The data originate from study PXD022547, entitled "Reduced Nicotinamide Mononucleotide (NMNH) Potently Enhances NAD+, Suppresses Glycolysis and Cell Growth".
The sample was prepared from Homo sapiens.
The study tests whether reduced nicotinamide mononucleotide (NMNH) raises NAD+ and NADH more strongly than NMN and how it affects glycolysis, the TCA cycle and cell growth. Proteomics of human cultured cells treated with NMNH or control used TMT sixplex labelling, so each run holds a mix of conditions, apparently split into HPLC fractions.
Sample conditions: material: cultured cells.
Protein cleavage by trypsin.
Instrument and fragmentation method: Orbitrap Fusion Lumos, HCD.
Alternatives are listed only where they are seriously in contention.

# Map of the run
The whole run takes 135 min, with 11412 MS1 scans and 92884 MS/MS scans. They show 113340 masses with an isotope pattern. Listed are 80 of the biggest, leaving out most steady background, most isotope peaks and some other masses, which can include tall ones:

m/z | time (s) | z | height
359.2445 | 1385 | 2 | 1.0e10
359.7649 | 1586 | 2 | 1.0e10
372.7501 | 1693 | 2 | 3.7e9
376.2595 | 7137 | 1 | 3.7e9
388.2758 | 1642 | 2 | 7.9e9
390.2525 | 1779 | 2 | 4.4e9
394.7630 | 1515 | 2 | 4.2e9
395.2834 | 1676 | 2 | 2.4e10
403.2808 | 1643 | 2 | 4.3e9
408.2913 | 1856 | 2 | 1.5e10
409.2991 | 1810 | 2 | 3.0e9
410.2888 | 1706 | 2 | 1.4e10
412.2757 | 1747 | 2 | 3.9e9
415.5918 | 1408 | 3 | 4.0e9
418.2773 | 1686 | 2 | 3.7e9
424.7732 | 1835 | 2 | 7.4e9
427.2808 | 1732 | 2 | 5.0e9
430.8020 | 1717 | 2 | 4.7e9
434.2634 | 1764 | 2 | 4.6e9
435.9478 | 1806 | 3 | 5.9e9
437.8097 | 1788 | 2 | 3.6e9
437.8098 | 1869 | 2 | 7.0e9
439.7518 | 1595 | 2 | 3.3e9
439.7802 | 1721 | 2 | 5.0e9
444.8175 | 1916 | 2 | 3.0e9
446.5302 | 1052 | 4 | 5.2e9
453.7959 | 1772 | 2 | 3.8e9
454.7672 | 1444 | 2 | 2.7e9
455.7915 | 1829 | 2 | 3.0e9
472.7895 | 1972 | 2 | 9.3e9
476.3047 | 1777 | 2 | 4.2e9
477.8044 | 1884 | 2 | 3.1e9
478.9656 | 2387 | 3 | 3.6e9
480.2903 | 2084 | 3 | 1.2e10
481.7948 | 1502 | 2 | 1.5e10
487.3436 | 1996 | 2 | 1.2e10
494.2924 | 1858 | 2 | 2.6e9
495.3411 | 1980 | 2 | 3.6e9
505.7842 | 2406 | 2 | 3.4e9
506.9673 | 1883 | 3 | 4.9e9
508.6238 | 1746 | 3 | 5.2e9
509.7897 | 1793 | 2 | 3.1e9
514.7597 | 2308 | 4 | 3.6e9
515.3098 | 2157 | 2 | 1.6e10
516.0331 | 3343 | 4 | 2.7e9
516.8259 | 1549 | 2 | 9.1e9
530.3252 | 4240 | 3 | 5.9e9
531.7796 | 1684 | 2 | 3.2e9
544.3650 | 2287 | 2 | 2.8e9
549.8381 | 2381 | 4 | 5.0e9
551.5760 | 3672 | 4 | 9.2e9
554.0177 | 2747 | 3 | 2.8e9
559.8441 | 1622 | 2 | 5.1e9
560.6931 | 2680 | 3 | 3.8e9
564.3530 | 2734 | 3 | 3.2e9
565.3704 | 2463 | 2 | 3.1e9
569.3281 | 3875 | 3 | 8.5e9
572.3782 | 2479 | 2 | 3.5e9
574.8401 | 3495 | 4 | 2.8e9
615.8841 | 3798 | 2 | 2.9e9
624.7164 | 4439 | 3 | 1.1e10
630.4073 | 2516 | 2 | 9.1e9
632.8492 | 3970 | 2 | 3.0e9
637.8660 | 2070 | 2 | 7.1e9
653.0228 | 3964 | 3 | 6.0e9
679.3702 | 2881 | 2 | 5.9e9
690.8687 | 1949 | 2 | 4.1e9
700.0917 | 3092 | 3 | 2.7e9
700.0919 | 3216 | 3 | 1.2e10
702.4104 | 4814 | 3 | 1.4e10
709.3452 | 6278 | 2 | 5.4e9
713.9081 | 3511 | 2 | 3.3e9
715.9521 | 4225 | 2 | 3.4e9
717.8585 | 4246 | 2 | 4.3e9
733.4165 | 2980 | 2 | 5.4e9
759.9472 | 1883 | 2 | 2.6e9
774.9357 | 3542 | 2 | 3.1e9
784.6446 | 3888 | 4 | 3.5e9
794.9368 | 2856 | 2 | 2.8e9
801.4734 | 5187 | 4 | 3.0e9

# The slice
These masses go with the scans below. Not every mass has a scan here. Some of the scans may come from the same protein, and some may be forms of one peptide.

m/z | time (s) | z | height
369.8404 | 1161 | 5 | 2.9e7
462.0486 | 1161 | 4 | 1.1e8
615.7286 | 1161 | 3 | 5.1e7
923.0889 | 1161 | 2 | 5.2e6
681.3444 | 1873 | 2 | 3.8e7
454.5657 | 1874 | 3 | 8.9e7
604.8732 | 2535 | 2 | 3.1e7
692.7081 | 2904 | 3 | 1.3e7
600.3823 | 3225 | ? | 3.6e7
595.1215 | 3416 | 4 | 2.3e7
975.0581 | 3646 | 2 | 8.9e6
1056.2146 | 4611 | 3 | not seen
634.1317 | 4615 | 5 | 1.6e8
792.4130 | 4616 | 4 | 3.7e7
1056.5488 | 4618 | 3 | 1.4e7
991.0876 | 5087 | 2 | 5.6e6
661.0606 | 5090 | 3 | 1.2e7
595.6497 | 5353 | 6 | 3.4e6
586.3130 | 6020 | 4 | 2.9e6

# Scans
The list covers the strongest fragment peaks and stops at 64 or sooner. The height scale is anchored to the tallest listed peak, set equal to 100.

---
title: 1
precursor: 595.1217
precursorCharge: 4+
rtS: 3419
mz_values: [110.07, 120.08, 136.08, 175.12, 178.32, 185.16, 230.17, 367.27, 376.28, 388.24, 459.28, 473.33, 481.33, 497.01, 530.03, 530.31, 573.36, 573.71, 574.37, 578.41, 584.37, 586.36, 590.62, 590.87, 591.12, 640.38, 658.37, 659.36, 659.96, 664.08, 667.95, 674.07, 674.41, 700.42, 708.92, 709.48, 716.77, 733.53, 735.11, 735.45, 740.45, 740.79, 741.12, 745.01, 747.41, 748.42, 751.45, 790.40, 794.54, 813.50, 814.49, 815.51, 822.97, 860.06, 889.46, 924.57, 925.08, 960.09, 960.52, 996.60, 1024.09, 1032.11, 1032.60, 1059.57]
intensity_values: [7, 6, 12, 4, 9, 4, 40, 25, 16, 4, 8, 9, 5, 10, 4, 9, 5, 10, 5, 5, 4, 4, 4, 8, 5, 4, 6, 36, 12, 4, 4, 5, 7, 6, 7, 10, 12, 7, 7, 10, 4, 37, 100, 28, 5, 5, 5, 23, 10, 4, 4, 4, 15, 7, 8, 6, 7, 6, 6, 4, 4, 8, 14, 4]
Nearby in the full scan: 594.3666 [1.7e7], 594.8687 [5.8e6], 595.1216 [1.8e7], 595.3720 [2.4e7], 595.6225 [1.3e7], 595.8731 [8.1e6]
Likeliest peptide: [TMT6plex]-GTAAEMVAVK[TMT6plex]LDK[TMT6plex]K[TMT6plex] (prob. 99%)
Peaks accounted for: intact tag at 230.17, b5 at 659.36, y7²⁺ at 745.01, y2²⁺ at 367.27, b6 at 790.40, y1 at 376.28, b12²⁺ at 822.97, y5²⁺ at 659.96, y9³⁺ at 573.71, y6²⁺ at 709.48, y7³⁺ at 497.01, y8²⁺ at 794.54, b4 at 530.31, y6³⁺ at 473.33, b3 at 459.28, p-NH3⁴⁺ at 590.87, b7 at 889.46, y2 at 733.53, b10²⁺ at 708.92, y9²⁺ at 860.06, y11²⁺ at 960.09, y4²⁺ at 481.33, p-NH3⁴⁺ 13C at 591.12, y8³⁺ at 530.03, y12³⁺ at 664.08, b9 at 1059.57, p-H2O⁴⁺ at 590.62, b2 at 388.24

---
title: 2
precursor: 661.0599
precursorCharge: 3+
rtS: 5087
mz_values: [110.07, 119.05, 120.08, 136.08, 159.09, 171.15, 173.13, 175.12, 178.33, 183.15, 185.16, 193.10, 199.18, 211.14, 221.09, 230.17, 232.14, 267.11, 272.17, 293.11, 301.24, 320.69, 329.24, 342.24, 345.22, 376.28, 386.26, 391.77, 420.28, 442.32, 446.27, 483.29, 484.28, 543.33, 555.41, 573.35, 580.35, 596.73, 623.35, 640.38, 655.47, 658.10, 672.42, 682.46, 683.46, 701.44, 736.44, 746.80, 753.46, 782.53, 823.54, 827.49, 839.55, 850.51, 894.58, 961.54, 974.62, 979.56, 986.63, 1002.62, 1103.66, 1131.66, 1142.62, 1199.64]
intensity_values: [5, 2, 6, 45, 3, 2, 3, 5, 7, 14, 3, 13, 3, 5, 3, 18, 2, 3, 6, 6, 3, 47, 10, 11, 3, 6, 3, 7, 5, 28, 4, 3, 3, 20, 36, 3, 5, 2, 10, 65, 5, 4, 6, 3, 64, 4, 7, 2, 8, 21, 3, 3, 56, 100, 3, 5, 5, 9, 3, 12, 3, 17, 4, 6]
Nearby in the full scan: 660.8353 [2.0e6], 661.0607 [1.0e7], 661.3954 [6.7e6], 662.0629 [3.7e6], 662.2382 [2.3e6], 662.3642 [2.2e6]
Likeliest peptide: [TMT6plex]-VLIQVGYEPLPPTIGR (prob. 99%)
Peaks accounted for: y8 at 850.51, y6 at 640.38, b4 at 683.46, b6 at 839.55, y6²⁺ at 320.69, immonium Y at 136.08, b3 at 555.41, b2 at 442.32, b5 at 782.53, y5 at 543.33, intact tag at 230.17, b8 at 1131.66, internal PL-CO at 183.15, internal GY-CO at 193.10, b7 at 1002.62, b1 at 329.24, y6-NH3 at 623.35, y9 at 979.56, y7 at 753.46, y5²⁺ at 272.17, y11 at 1199.64, internal YE at 293.11, a4 at 655.47, internal PL at 211.14, a7 at 974.62, y1 at 175.12, y9-H2O at 961.54, y10 at 1142.62, y4 at 446.27, a8 at 1103.66, a1 at 301.24, internal GY at 221.09, y3 at 345.22, y2 at 232.14

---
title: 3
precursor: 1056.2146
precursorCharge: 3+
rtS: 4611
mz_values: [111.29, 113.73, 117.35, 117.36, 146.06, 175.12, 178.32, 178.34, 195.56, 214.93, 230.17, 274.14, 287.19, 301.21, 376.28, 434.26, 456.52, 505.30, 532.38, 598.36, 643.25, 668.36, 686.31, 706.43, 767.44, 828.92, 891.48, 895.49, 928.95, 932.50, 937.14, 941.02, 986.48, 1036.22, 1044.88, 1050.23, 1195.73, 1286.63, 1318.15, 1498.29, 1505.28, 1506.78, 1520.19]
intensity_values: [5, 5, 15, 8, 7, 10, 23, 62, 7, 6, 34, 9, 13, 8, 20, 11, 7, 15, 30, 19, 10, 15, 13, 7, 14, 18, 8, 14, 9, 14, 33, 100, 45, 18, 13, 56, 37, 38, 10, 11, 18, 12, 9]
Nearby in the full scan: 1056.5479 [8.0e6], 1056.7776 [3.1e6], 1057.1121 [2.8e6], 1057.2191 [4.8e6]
Likeliest peptide: [TMT6plex]-GFAYVQFEDVRDAEDALHNLDRK[TMT6plex] (prob. 99%)
Peaks accounted for: y14²⁺ at 941.02, p-H2O³⁺ at 1050.23, b15²⁺ at 986.48, b9 at 1286.63, y8 at 1195.73, intact tag at 230.17, y2 at 532.38, y1 at 376.28, y8²⁺ at 598.36, b12²⁺ at 828.92, b4 at 668.36, b3 at 505.30, b6 at 895.49, y14-NH3²⁺ at 932.50, b5 at 767.44, b1 at 287.19, b2 at 434.26, b21²⁺ at 1318.15, b14²⁺ at 928.95, y13²⁺ at 891.48

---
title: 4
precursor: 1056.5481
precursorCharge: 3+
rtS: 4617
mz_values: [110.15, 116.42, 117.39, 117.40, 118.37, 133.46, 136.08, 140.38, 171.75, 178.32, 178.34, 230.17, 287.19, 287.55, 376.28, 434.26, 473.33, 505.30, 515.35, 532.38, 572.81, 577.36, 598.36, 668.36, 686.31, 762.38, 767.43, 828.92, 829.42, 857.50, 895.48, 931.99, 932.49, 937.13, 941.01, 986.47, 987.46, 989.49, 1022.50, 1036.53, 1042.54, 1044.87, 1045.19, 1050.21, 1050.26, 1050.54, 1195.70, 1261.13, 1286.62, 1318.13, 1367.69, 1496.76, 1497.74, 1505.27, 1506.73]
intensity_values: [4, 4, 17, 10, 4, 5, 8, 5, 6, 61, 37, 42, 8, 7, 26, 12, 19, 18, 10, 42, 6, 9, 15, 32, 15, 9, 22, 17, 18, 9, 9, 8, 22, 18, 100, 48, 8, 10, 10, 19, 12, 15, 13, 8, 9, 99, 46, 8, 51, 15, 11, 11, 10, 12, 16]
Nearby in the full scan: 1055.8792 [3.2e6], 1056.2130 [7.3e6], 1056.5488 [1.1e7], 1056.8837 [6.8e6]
Likeliest peptide: [TMT6plex]-GFAYVQFEDVRDAEDALHNLDRK[TMT6plex] via the M+1 peak (prob. 99%)
Peaks accounted for: y14²⁺ at 941.01, p-NH3³⁺ at 1050.54, b9 at 1286.62, b15²⁺ at 986.47, y8 at 1195.70, y2 at 532.38, intact tag at 230.17, b4 at 668.36, y1 at 376.28, b5 at 767.43, y14-NH3²⁺ at 932.49, b12²⁺ 13C at 829.42, b3 at 505.30, b12²⁺ at 828.92, b21²⁺ at 1318.13, y8²⁺ at 598.36, b2 at 434.26, b7 at 1042.54, b10-H2O at 1367.69, y2-NH3 at 515.35, b6 at 895.48, y5-NH3 at 857.50, b1 at 287.19, p-H2O³⁺ at 1050.21, y14-H2O²⁺ at 931.99, immonium Y at 136.08

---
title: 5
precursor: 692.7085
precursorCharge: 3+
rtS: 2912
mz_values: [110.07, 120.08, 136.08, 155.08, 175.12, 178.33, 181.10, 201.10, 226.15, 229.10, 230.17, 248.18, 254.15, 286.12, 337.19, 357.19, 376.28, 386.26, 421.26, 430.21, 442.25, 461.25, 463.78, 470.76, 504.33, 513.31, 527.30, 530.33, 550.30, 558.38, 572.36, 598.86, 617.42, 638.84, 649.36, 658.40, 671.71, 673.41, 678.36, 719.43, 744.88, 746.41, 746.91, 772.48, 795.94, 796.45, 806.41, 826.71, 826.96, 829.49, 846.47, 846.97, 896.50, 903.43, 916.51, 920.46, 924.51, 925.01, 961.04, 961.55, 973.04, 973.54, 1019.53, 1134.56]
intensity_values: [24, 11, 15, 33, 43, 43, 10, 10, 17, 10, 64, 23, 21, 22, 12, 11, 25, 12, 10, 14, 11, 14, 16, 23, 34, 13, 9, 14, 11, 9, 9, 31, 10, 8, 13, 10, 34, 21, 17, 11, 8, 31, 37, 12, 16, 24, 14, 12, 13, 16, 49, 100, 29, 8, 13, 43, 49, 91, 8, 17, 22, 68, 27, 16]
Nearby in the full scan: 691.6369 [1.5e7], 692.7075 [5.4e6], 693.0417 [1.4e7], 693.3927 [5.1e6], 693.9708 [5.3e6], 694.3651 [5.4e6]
Likeliest peptide: MPGVTVK[TMT6plex]DVNQQEFVR (prob. 99%)
Peaks accounted for: y14²⁺ 13C at 925.01, intact tag at 230.17, y14²⁺ at 924.51, y12²⁺ at 846.47, y7 at 920.46, y1 at 175.12, y10²⁺ 13C at 746.91, y10²⁺ at 746.41, y8 at 1019.53, y11²⁺ 13C at 796.45, y15²⁺ at 973.04, b3 at 286.12, internal PGV at 254.15, internal TVK[TMT6plex]D at 673.41, y5 at 678.36, y9 at 1134.56, y11²⁺ at 795.94, y6 at 806.41, immonium F at 120.08, y4 at 550.30, b2 at 229.10, y3 at 421.26, a2 at 201.10, internal TVK[TMT6plex] at 558.38, internal VK[TMT6plex]D at 572.36, y7-NH3 at 903.43

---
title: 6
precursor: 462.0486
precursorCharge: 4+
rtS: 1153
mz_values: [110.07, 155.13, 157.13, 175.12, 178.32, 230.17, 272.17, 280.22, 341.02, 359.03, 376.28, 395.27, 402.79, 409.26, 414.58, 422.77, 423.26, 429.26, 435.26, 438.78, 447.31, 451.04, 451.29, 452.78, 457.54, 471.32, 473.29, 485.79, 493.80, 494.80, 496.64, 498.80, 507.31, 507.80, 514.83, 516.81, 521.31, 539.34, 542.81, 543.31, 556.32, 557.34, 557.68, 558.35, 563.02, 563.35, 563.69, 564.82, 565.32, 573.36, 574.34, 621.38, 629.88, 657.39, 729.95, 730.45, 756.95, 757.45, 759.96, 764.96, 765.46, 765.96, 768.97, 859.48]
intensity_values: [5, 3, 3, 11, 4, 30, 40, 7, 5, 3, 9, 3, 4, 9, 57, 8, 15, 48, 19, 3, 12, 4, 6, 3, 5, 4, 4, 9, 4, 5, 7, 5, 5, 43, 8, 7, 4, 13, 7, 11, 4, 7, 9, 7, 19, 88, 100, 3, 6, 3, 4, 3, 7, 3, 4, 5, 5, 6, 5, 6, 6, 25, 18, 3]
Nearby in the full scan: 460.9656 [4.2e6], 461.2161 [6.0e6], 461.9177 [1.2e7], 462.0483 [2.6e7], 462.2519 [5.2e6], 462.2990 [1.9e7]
Likeliest peptide: [TMT6plex]-K[TMT6plex]TESHK[TMT6plex]AK[TMT6plex] (prob. 90%)
Peaks accounted for: intact tag at 230.17, y2 at 447.31, y1 at 376.28, b3²⁺ at 409.26, y5²⁺ at 514.83, y7²⁺ at 629.88, immonium H at 110.07, p-H2O⁴⁺ at 457.54, b5²⁺ at 521.31, y3²⁺ at 402.79, y4²⁺ at 471.32, b4²⁺ at 452.78

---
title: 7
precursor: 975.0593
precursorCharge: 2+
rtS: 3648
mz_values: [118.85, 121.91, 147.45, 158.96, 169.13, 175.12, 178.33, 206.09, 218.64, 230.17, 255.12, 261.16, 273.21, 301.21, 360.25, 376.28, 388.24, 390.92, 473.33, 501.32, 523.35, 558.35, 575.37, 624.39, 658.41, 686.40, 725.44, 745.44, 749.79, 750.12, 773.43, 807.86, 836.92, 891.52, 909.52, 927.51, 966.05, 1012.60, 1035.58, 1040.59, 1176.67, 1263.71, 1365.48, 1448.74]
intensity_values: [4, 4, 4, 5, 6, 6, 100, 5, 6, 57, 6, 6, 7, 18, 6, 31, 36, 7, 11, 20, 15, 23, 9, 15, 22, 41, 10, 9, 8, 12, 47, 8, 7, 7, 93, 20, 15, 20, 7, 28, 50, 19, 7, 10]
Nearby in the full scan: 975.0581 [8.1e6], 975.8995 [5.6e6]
Likeliest peptide: [TMT6plex]-ASIGQSPGLPSTTFK[TMT6plex] (prob. 99%)
Peaks accounted for: y6 at 909.52, intact tag at 230.17, y9 at 1176.67, b6 at 773.43, b5 at 686.40, b2 at 388.24, y1 at 376.28, b9 at 1040.59, b4 at 558.35, a5 at 658.41, b8 at 927.51, b3 at 501.32, a9 at 1012.60, y10 at 1263.71, b1 at 301.21, y2 at 523.35, y3 at 624.39, p-H2O²⁺ at 966.05, a3 at 473.33, y4 at 725.44, a6 at 745.44, a1 at 273.21, y6-H2O at 891.52, a2 at 360.25

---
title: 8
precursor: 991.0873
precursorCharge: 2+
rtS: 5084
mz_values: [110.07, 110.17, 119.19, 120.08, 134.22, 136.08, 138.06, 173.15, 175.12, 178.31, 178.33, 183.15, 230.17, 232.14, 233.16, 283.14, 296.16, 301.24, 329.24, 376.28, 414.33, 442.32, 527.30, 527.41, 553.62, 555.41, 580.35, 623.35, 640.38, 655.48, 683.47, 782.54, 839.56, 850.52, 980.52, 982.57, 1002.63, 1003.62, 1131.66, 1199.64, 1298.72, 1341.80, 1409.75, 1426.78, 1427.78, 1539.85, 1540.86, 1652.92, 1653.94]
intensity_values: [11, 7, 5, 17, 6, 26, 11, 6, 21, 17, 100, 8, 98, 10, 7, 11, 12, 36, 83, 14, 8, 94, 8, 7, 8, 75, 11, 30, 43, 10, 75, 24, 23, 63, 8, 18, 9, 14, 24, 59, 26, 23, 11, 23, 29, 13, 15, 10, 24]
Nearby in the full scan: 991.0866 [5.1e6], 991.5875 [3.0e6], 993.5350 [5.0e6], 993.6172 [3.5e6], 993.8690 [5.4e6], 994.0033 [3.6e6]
The same neutral mass as scan 2, in a different charge state and at about the same time. Recurring here: scan 2's b6, b7, b8, y1, y2, y6, y8 and y11.
Likeliest peptide: [TMT6plex]-VLIQVGYEPLPPTIGR (prob. 99%)
Peaks accounted for: intact tag at 230.17, b2 at 442.32, b1 at 329.24, b3 at 555.41, b4 at 683.47, y8 at 850.52, y11 at 1199.64, y6 at 640.38, a1 at 301.24, y6-NH3 at 623.35, y13 13C at 1427.78, y12 at 1298.72, immonium Y at 136.08, b8 at 1131.66, b5 at 782.54, y13 at 1426.78, b6 at 839.56, b10 at 1341.80, y1 at 175.12, p-NH3²⁺ at 982.57, y14 13C at 1540.86, y14 at 1539.85, internal PPT at 296.16, y13-NH3 at 1409.75, y15 at 1652.92, y2 at 232.14, b7 at 1002.63, a2 at 414.33, a3 at 527.41

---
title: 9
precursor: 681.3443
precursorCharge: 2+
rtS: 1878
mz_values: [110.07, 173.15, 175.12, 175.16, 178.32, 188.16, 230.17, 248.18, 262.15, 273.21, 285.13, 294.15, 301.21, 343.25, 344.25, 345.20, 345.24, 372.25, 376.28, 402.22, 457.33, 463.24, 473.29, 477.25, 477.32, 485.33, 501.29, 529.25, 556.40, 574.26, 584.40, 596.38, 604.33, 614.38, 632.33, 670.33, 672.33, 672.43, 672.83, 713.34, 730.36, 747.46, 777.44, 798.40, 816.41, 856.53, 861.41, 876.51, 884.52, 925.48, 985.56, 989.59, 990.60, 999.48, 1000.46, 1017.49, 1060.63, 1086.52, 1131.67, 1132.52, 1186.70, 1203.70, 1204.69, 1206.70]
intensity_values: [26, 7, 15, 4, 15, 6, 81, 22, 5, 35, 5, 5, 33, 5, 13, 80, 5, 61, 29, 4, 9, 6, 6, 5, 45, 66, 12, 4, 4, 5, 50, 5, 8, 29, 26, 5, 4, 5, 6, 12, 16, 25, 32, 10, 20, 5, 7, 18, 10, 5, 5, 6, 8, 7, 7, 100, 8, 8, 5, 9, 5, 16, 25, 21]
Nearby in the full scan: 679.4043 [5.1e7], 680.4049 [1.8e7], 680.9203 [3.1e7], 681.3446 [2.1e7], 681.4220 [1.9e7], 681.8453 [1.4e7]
Likeliest peptide: [TMT6plex]-N[Deamidated]GVMPSHFSR (prob. 99%)
Peaks accounted for: y9 at 1017.49, intact tag at 230.17, b1 at 345.20, immonium H at 110.07, b4 at 632.33, b6 at 816.41, y6 at 730.36, y1 at 175.12, y6-NH3 at 713.34, b3 at 501.29, b6-H2O at 798.40, a4 at 604.33, y9-NH3 at 1000.46, y9-H2O at 999.48, y7 at 861.41, a3 at 473.29, p-NH3²⁺ at 672.83, b7²⁺ at 477.25, y2 at 262.15, y4-NH3 at 529.25, b2 at 402.22

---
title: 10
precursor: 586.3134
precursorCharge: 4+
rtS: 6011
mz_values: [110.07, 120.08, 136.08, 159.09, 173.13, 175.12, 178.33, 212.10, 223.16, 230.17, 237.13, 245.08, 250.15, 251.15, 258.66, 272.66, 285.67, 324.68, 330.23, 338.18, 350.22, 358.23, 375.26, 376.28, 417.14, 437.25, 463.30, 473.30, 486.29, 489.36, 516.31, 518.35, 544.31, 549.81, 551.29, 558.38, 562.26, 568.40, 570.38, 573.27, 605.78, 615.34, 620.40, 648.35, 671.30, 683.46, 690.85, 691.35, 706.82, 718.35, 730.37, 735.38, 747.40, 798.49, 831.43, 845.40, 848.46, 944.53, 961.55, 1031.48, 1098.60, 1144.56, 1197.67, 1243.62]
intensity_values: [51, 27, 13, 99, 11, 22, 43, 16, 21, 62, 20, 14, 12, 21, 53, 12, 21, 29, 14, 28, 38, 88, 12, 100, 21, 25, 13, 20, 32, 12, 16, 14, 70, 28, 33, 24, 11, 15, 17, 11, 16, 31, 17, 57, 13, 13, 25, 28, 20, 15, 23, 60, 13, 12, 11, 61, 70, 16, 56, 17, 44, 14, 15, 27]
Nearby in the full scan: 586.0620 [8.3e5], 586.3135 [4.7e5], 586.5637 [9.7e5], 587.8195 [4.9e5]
Likeliest peptide: none found
A peptide near this m/z would explain some peaks: [TMT6plex]-QWADDWLVHLISPNVYR (4+, m/z 586.06): y1 at 175.12, y2 at 338.18, y3 at 437.25, b2 at 544.31, y4 at 551.29, b3 at 615.34, y5 at 648.35, b4 at 730.37, y6 at 735.38, b5 at 845.40, y7 at 848.46, y8 at 961.55, b6 at 1031.48, y9 at 1098.60, b7 at 1144.56, y10 at 1197.67, b8 at 1243.62

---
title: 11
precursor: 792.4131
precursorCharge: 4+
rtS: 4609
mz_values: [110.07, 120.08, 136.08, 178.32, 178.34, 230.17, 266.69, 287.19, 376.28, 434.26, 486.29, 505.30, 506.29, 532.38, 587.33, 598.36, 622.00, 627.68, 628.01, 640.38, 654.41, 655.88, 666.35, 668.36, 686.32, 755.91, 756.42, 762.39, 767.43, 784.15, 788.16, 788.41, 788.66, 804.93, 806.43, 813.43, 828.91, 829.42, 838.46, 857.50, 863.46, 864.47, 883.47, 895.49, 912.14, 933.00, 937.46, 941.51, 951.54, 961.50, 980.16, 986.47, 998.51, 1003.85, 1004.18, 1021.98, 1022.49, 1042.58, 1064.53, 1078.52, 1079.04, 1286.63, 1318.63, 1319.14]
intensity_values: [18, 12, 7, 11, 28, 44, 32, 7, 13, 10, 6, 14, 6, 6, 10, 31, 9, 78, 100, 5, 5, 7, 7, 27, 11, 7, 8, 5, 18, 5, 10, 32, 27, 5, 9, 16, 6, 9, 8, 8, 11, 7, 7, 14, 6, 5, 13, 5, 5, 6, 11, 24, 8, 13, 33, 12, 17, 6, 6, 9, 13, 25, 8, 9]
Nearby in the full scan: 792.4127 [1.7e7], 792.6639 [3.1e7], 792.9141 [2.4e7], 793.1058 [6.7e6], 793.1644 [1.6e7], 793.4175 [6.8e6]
Same neutral mass as scan 3, in a different charge state and at about the same time. Recurring here: scan 3's b5, b6, b9, b12²⁺, b15²⁺, y1, y2 and y8²⁺.
Likeliest peptide: [TMT6plex]-GFAYVQFEDVRDAEDALHNLDRK[TMT6plex] (prob. 99%)
Peaks accounted for: y14³⁺ 13C at 628.01, y14³⁺ at 627.68, intact tag at 230.17, p-NH3⁴⁺ 13C at 788.41, y2²⁺ at 266.69, y8²⁺ at 598.36, p-NH3⁴⁺ 13C2 at 788.66, b4 at 668.36, b9 at 1286.63, b15²⁺ at 986.47, immonium H at 110.07, b5 at 767.43, b16²⁺ 13C at 1022.49, y12²⁺ at 813.43, b6 at 895.49, b3 at 505.30, y1 at 376.28, b16²⁺ at 1021.98, immonium F at 120.08, p-NH3⁴⁺ at 788.16, b2 at 434.26, b12²⁺ 13C at 829.42, b17²⁺ at 1078.52, y5-NH3 at 857.50, y11²⁺ 13C at 756.42, b1 at 287.19, immonium Y at 136.08, y11²⁺ at 755.91, y9²⁺ at 655.88, y6²⁺ at 506.29, b12²⁺ at 828.91, y2 at 532.38, b11-H2O²⁺ at 762.39

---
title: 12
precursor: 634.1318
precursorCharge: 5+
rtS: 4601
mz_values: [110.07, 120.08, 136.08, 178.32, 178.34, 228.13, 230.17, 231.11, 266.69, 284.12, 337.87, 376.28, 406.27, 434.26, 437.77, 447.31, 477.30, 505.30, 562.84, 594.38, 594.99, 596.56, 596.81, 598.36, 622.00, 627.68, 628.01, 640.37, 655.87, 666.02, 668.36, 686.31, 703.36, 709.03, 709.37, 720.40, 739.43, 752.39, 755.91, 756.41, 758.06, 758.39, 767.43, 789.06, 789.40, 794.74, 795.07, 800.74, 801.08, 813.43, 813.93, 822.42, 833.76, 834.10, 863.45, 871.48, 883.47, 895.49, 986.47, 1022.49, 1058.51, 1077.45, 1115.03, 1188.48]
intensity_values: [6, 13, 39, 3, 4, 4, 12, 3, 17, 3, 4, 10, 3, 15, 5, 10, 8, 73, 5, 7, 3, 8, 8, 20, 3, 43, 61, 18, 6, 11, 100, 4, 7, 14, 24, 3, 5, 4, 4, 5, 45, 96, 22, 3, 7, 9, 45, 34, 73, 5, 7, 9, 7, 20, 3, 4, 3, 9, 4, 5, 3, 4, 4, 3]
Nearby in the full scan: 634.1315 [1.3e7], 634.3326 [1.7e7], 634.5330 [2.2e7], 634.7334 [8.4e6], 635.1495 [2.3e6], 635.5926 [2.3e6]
The same neutral mass as scan 3, in a different charge state and at about the same time. Shared peaks include that scan's b2, b3, b4, b5, b6, b15²⁺, y1 and y8²⁺.
Likeliest peptide: [TMT6plex]-GFAYVQFEDVRDAEDALHNLDRK[TMT6plex] (prob. 99%)
Peaks accounted for: b4 at 668.36, y17³⁺ 13C at 758.39, b3 at 505.30, y18³⁺ 13C at 801.08, y14³⁺ 13C at 628.01, y17³⁺ at 758.06, y14³⁺ at 627.68, immonium Y at 136.08, y18³⁺ at 800.74, y16³⁺ 13C at 709.37, b5 at 767.43, y8²⁺ at 598.36, y19³⁺ 13C at 834.10, a4 at 640.37, y2²⁺ at 266.69, b2 at 434.26, y16³⁺ at 709.03, immonium F at 120.08, intact tag at 230.17, y15³⁺ at 666.02, y1 at 376.28, b6 at 895.49, a3 at 477.30, y19³⁺ at 833.76, y12²⁺ 13C at 813.93, y9²⁺ at 655.87, immonium H at 110.07, y11²⁺ 13C at 756.41, y12²⁺ at 813.43, y7²⁺ at 562.84, y5²⁺ at 437.77, a5 at 739.43, b15²⁺ at 986.47, y11²⁺ at 755.91, y6³⁺ at 337.87, internal VQ at 228.13, a2 at 406.27, y10²⁺ at 720.40

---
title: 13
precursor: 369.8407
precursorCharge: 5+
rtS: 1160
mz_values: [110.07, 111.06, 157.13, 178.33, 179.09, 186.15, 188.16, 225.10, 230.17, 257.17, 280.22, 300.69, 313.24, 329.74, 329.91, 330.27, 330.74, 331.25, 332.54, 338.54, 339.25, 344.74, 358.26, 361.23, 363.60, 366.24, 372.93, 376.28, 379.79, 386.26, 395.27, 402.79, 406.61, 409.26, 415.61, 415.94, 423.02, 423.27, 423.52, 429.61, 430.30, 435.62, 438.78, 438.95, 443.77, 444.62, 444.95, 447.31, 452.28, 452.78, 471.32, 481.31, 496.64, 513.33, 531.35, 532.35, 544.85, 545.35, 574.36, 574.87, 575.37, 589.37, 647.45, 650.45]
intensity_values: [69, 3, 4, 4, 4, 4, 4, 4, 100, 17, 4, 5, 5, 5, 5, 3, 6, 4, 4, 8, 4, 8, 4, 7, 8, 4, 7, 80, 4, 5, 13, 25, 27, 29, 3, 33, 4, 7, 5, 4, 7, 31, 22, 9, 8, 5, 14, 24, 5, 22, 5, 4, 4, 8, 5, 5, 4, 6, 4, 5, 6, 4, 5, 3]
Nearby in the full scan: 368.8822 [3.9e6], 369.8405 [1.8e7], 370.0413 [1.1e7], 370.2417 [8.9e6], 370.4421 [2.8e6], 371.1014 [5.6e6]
Same neutral mass as scan 6, in a different charge state and at about the same time. Recurring here: scan 6's b3²⁺, b4²⁺, y1, y2, y3²⁺ and y4²⁺.
Likeliest peptide: [TMT6plex]-K[TMT6plex]TESHK[TMT6plex]AK[TMT6plex] (prob. 99%)
Peaks accounted for: intact tag at 230.17, y1 at 376.28, immonium H at 110.07, b3²⁺ at 409.26, y3²⁺ at 402.79, y2 at 447.31, b4²⁺ at 452.78, b2²⁺ at 344.74, b4-H2O²⁺ at 443.77, y4²⁺ at 471.32, p-H2O⁵⁺ at 366.24

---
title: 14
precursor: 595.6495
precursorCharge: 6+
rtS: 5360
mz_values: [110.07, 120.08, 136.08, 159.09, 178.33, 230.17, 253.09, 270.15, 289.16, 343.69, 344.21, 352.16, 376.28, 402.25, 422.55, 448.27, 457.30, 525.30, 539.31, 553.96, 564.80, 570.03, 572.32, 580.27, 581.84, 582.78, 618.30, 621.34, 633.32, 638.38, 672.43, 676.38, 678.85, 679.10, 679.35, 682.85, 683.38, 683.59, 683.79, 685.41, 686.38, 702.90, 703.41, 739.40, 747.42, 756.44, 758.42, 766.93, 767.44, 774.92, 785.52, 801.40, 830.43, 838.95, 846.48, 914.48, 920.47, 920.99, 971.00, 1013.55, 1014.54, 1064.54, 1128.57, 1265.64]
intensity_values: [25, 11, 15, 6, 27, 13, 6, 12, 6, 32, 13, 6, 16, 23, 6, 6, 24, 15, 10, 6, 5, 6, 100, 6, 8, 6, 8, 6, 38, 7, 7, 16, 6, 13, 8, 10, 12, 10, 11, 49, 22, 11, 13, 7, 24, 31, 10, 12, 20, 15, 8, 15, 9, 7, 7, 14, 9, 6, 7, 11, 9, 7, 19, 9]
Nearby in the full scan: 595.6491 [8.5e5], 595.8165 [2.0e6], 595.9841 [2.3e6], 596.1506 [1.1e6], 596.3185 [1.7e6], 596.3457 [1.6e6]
Likeliest peptide: [TMT6plex]-NIDLATPLHHTWTYQALVHDVLDFHLNR (prob. 99%)
Peaks accounted for: b3 at 572.32, b4 at 685.41, y10²⁺ at 633.32, y5²⁺ at 343.69, b5 at 756.44, immonium H at 110.07, b2 at 457.30, y3 at 402.25, y5 at 686.38, y9 at 1128.57, y6 at 801.40, y13²⁺ at 774.92, immonium Y at 136.08, y7 at 914.48, b1 at 344.21, intact tag at 230.17, y4²⁺ at 270.15, immonium F at 120.08, y8 at 1013.55, y11²⁺ at 682.85, y4 at 539.31, y10 at 1265.64, y14-NH3²⁺ at 830.43, y15²⁺ at 920.47, y14²⁺ at 838.95, y16²⁺ at 971.00, y12²⁺ at 739.40, internal VHD at 352.16, internal HD at 253.09, y10³⁺ at 422.55, y2 at 289.16, immonium W at 159.09, y9²⁺ at 564.80

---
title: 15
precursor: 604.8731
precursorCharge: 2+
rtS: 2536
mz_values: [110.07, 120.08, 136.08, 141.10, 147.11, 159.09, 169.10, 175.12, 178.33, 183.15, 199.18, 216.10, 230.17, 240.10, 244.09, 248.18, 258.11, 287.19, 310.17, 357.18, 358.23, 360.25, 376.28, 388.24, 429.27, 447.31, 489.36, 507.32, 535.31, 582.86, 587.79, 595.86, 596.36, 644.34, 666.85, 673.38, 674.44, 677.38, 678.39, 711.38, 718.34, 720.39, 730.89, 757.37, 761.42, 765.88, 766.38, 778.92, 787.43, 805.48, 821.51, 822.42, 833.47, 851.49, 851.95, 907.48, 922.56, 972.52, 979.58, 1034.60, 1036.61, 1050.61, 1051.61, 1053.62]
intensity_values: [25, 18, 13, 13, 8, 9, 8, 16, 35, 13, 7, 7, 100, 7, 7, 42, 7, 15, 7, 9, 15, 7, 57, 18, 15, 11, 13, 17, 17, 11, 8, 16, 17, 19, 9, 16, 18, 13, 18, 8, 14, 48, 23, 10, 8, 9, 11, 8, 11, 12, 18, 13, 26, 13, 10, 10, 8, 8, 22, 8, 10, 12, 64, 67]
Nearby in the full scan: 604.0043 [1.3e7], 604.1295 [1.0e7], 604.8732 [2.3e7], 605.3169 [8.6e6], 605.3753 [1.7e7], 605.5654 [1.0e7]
Likeliest peptide: [TMT6plex]-GTFANIK[TMT6plex] (prob. 98%)
Peaks accounted for: intact tag at 230.17, y1 at 376.28, b5 at 720.39, b6 at 833.47, immonium F at 120.08, y5 at 821.51, y4 at 674.44, b2 at 388.24, a3 at 507.32, b3 at 535.31, p-NH3²⁺ at 596.36, b1 at 287.19, y2 at 489.36, a6 at 805.48, y6 at 922.56, a2 at 360.25

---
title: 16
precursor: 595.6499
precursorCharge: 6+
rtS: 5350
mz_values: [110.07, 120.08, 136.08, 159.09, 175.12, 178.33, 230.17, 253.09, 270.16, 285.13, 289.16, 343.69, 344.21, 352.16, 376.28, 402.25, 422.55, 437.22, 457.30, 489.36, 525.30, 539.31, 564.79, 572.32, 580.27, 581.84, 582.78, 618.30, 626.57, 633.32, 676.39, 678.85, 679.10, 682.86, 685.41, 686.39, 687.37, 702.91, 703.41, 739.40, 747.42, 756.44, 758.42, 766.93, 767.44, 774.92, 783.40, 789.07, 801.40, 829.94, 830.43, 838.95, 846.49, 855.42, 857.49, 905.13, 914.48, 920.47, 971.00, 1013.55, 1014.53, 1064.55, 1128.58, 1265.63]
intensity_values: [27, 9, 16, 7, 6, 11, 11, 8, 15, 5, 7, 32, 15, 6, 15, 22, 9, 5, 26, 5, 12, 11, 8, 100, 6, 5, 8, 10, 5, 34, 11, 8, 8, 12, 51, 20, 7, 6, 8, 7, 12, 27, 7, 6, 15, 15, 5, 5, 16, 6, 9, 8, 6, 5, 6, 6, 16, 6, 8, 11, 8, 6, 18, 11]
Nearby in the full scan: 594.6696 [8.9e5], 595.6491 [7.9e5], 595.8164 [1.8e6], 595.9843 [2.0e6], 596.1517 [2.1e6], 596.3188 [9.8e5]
The same precursor as scan 14 and at about the same time. Shared peaks include that scan's y10²⁺, y10³⁺, y11²⁺, y12²⁺, y13²⁺, y14²⁺, y15²⁺ and y16²⁺.
Likeliest peptide: [TMT6plex]-NIDLATPLHHTWTYQALVHDVLDFHLNR (prob. 99%)
Peaks accounted for: b3 at 572.32, b4 at 685.41, y10²⁺ at 633.32, y5²⁺ at 343.69, immonium H at 110.07, b5 at 756.44, b2 at 457.30, y3 at 402.25, y9 at 1128.58, y7 at 914.48, y6 at 801.40, immonium Y at 136.08, b1 at 344.21, y13²⁺ at 774.92, y4²⁺ at 270.16, y11²⁺ at 682.86, y10 at 1265.63, y8 at 1013.55, intact tag at 230.17, y4 at 539.31, y14-NH3²⁺ at 830.43, immonium F at 120.08, y10³⁺ at 422.55, y16²⁺ at 971.00, internal HD at 253.09, y9²⁺ at 564.79, y14²⁺ at 838.95, immonium W at 159.09, y2 at 289.16, y12²⁺ at 739.40, internal VHD at 352.16, y15²⁺ at 920.47, b6 at 857.49, y14-H2O²⁺ at 829.94, y1 at 175.12, y19³⁺ at 789.07, y6-H2O at 783.40, internal FH at 285.13

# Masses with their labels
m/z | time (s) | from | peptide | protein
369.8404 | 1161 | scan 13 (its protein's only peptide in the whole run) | [TMT6plex]-K[TMT6plex]TESHK[TMT6plex]AK[TMT6plex] | H2AC20 (rests on one peptide)
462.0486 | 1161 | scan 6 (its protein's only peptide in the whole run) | [TMT6plex]-K[TMT6plex]TESHK[TMT6plex]AK[TMT6plex] | H2AC20 (rests on one peptide)
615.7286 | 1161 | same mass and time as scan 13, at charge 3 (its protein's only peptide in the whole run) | [TMT6plex]-K[TMT6plex]TESHK[TMT6plex]AK[TMT6plex] | H2AC20 (rests on one peptide)
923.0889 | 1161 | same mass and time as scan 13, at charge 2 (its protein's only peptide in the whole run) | [TMT6plex]-K[TMT6plex]TESHK[TMT6plex]AK[TMT6plex] | H2AC20 (rests on one peptide)
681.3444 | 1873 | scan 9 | [TMT6plex]-N[Deamidated]GVMPSHFSR | RPS19
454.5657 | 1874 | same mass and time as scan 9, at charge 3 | [TMT6plex]-N[Deamidated]GVMPSHFSR | RPS19
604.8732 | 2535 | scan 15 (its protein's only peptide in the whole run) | [TMT6plex]-GTFANIK[TMT6plex] | IREB2 (rests on one peptide)
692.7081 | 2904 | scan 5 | MPGVTVK[TMT6plex]DVNQQEFVR | RPS19
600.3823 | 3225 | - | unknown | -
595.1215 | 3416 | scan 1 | [TMT6plex]-GTAAEMVAVK[TMT6plex]LDK[TMT6plex]K[TMT6plex] | SCFD1
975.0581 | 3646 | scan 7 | [TMT6plex]-ASIGQSPGLPSTTFK[TMT6plex] | RPRD2
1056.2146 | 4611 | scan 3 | [TMT6plex]-GFAYVQFEDVRDAEDALHNLDRK[TMT6plex] | SRSF10
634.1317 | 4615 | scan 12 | [TMT6plex]-GFAYVQFEDVRDAEDALHNLDRK[TMT6plex] | SRSF10
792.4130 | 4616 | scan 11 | [TMT6plex]-GFAYVQFEDVRDAEDALHNLDRK[TMT6plex] | SRSF10
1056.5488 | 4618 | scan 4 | [TMT6plex]-GFAYVQFEDVRDAEDALHNLDRK[TMT6plex] via the M+1 peak | SRSF10
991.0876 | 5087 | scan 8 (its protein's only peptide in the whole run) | [TMT6plex]-VLIQVGYEPLPPTIGR | MTCH2 (rests on one peptide)
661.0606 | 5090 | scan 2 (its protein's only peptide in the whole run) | [TMT6plex]-VLIQVGYEPLPPTIGR | MTCH2 (rests on one peptide)
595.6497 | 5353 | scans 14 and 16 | [TMT6plex]-NIDLATPLHHTWTYQALVHDVLDFHLNR | SCFD1
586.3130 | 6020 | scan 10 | unknown | -

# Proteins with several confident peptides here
- Scans 1, 14 and 16: 2 peptides of Sec1 family domain-containing protein 1 (SCFD1, Q8WVM8). These scans cover residues 215-228 and 264-291 of its 642 residues.
- Scans 5 and 9: 2 peptides of Small ribosomal subunit protein eS19 (RPS19, P39019). These scans cover residues 1-16 and 85-94 of its 145 residues.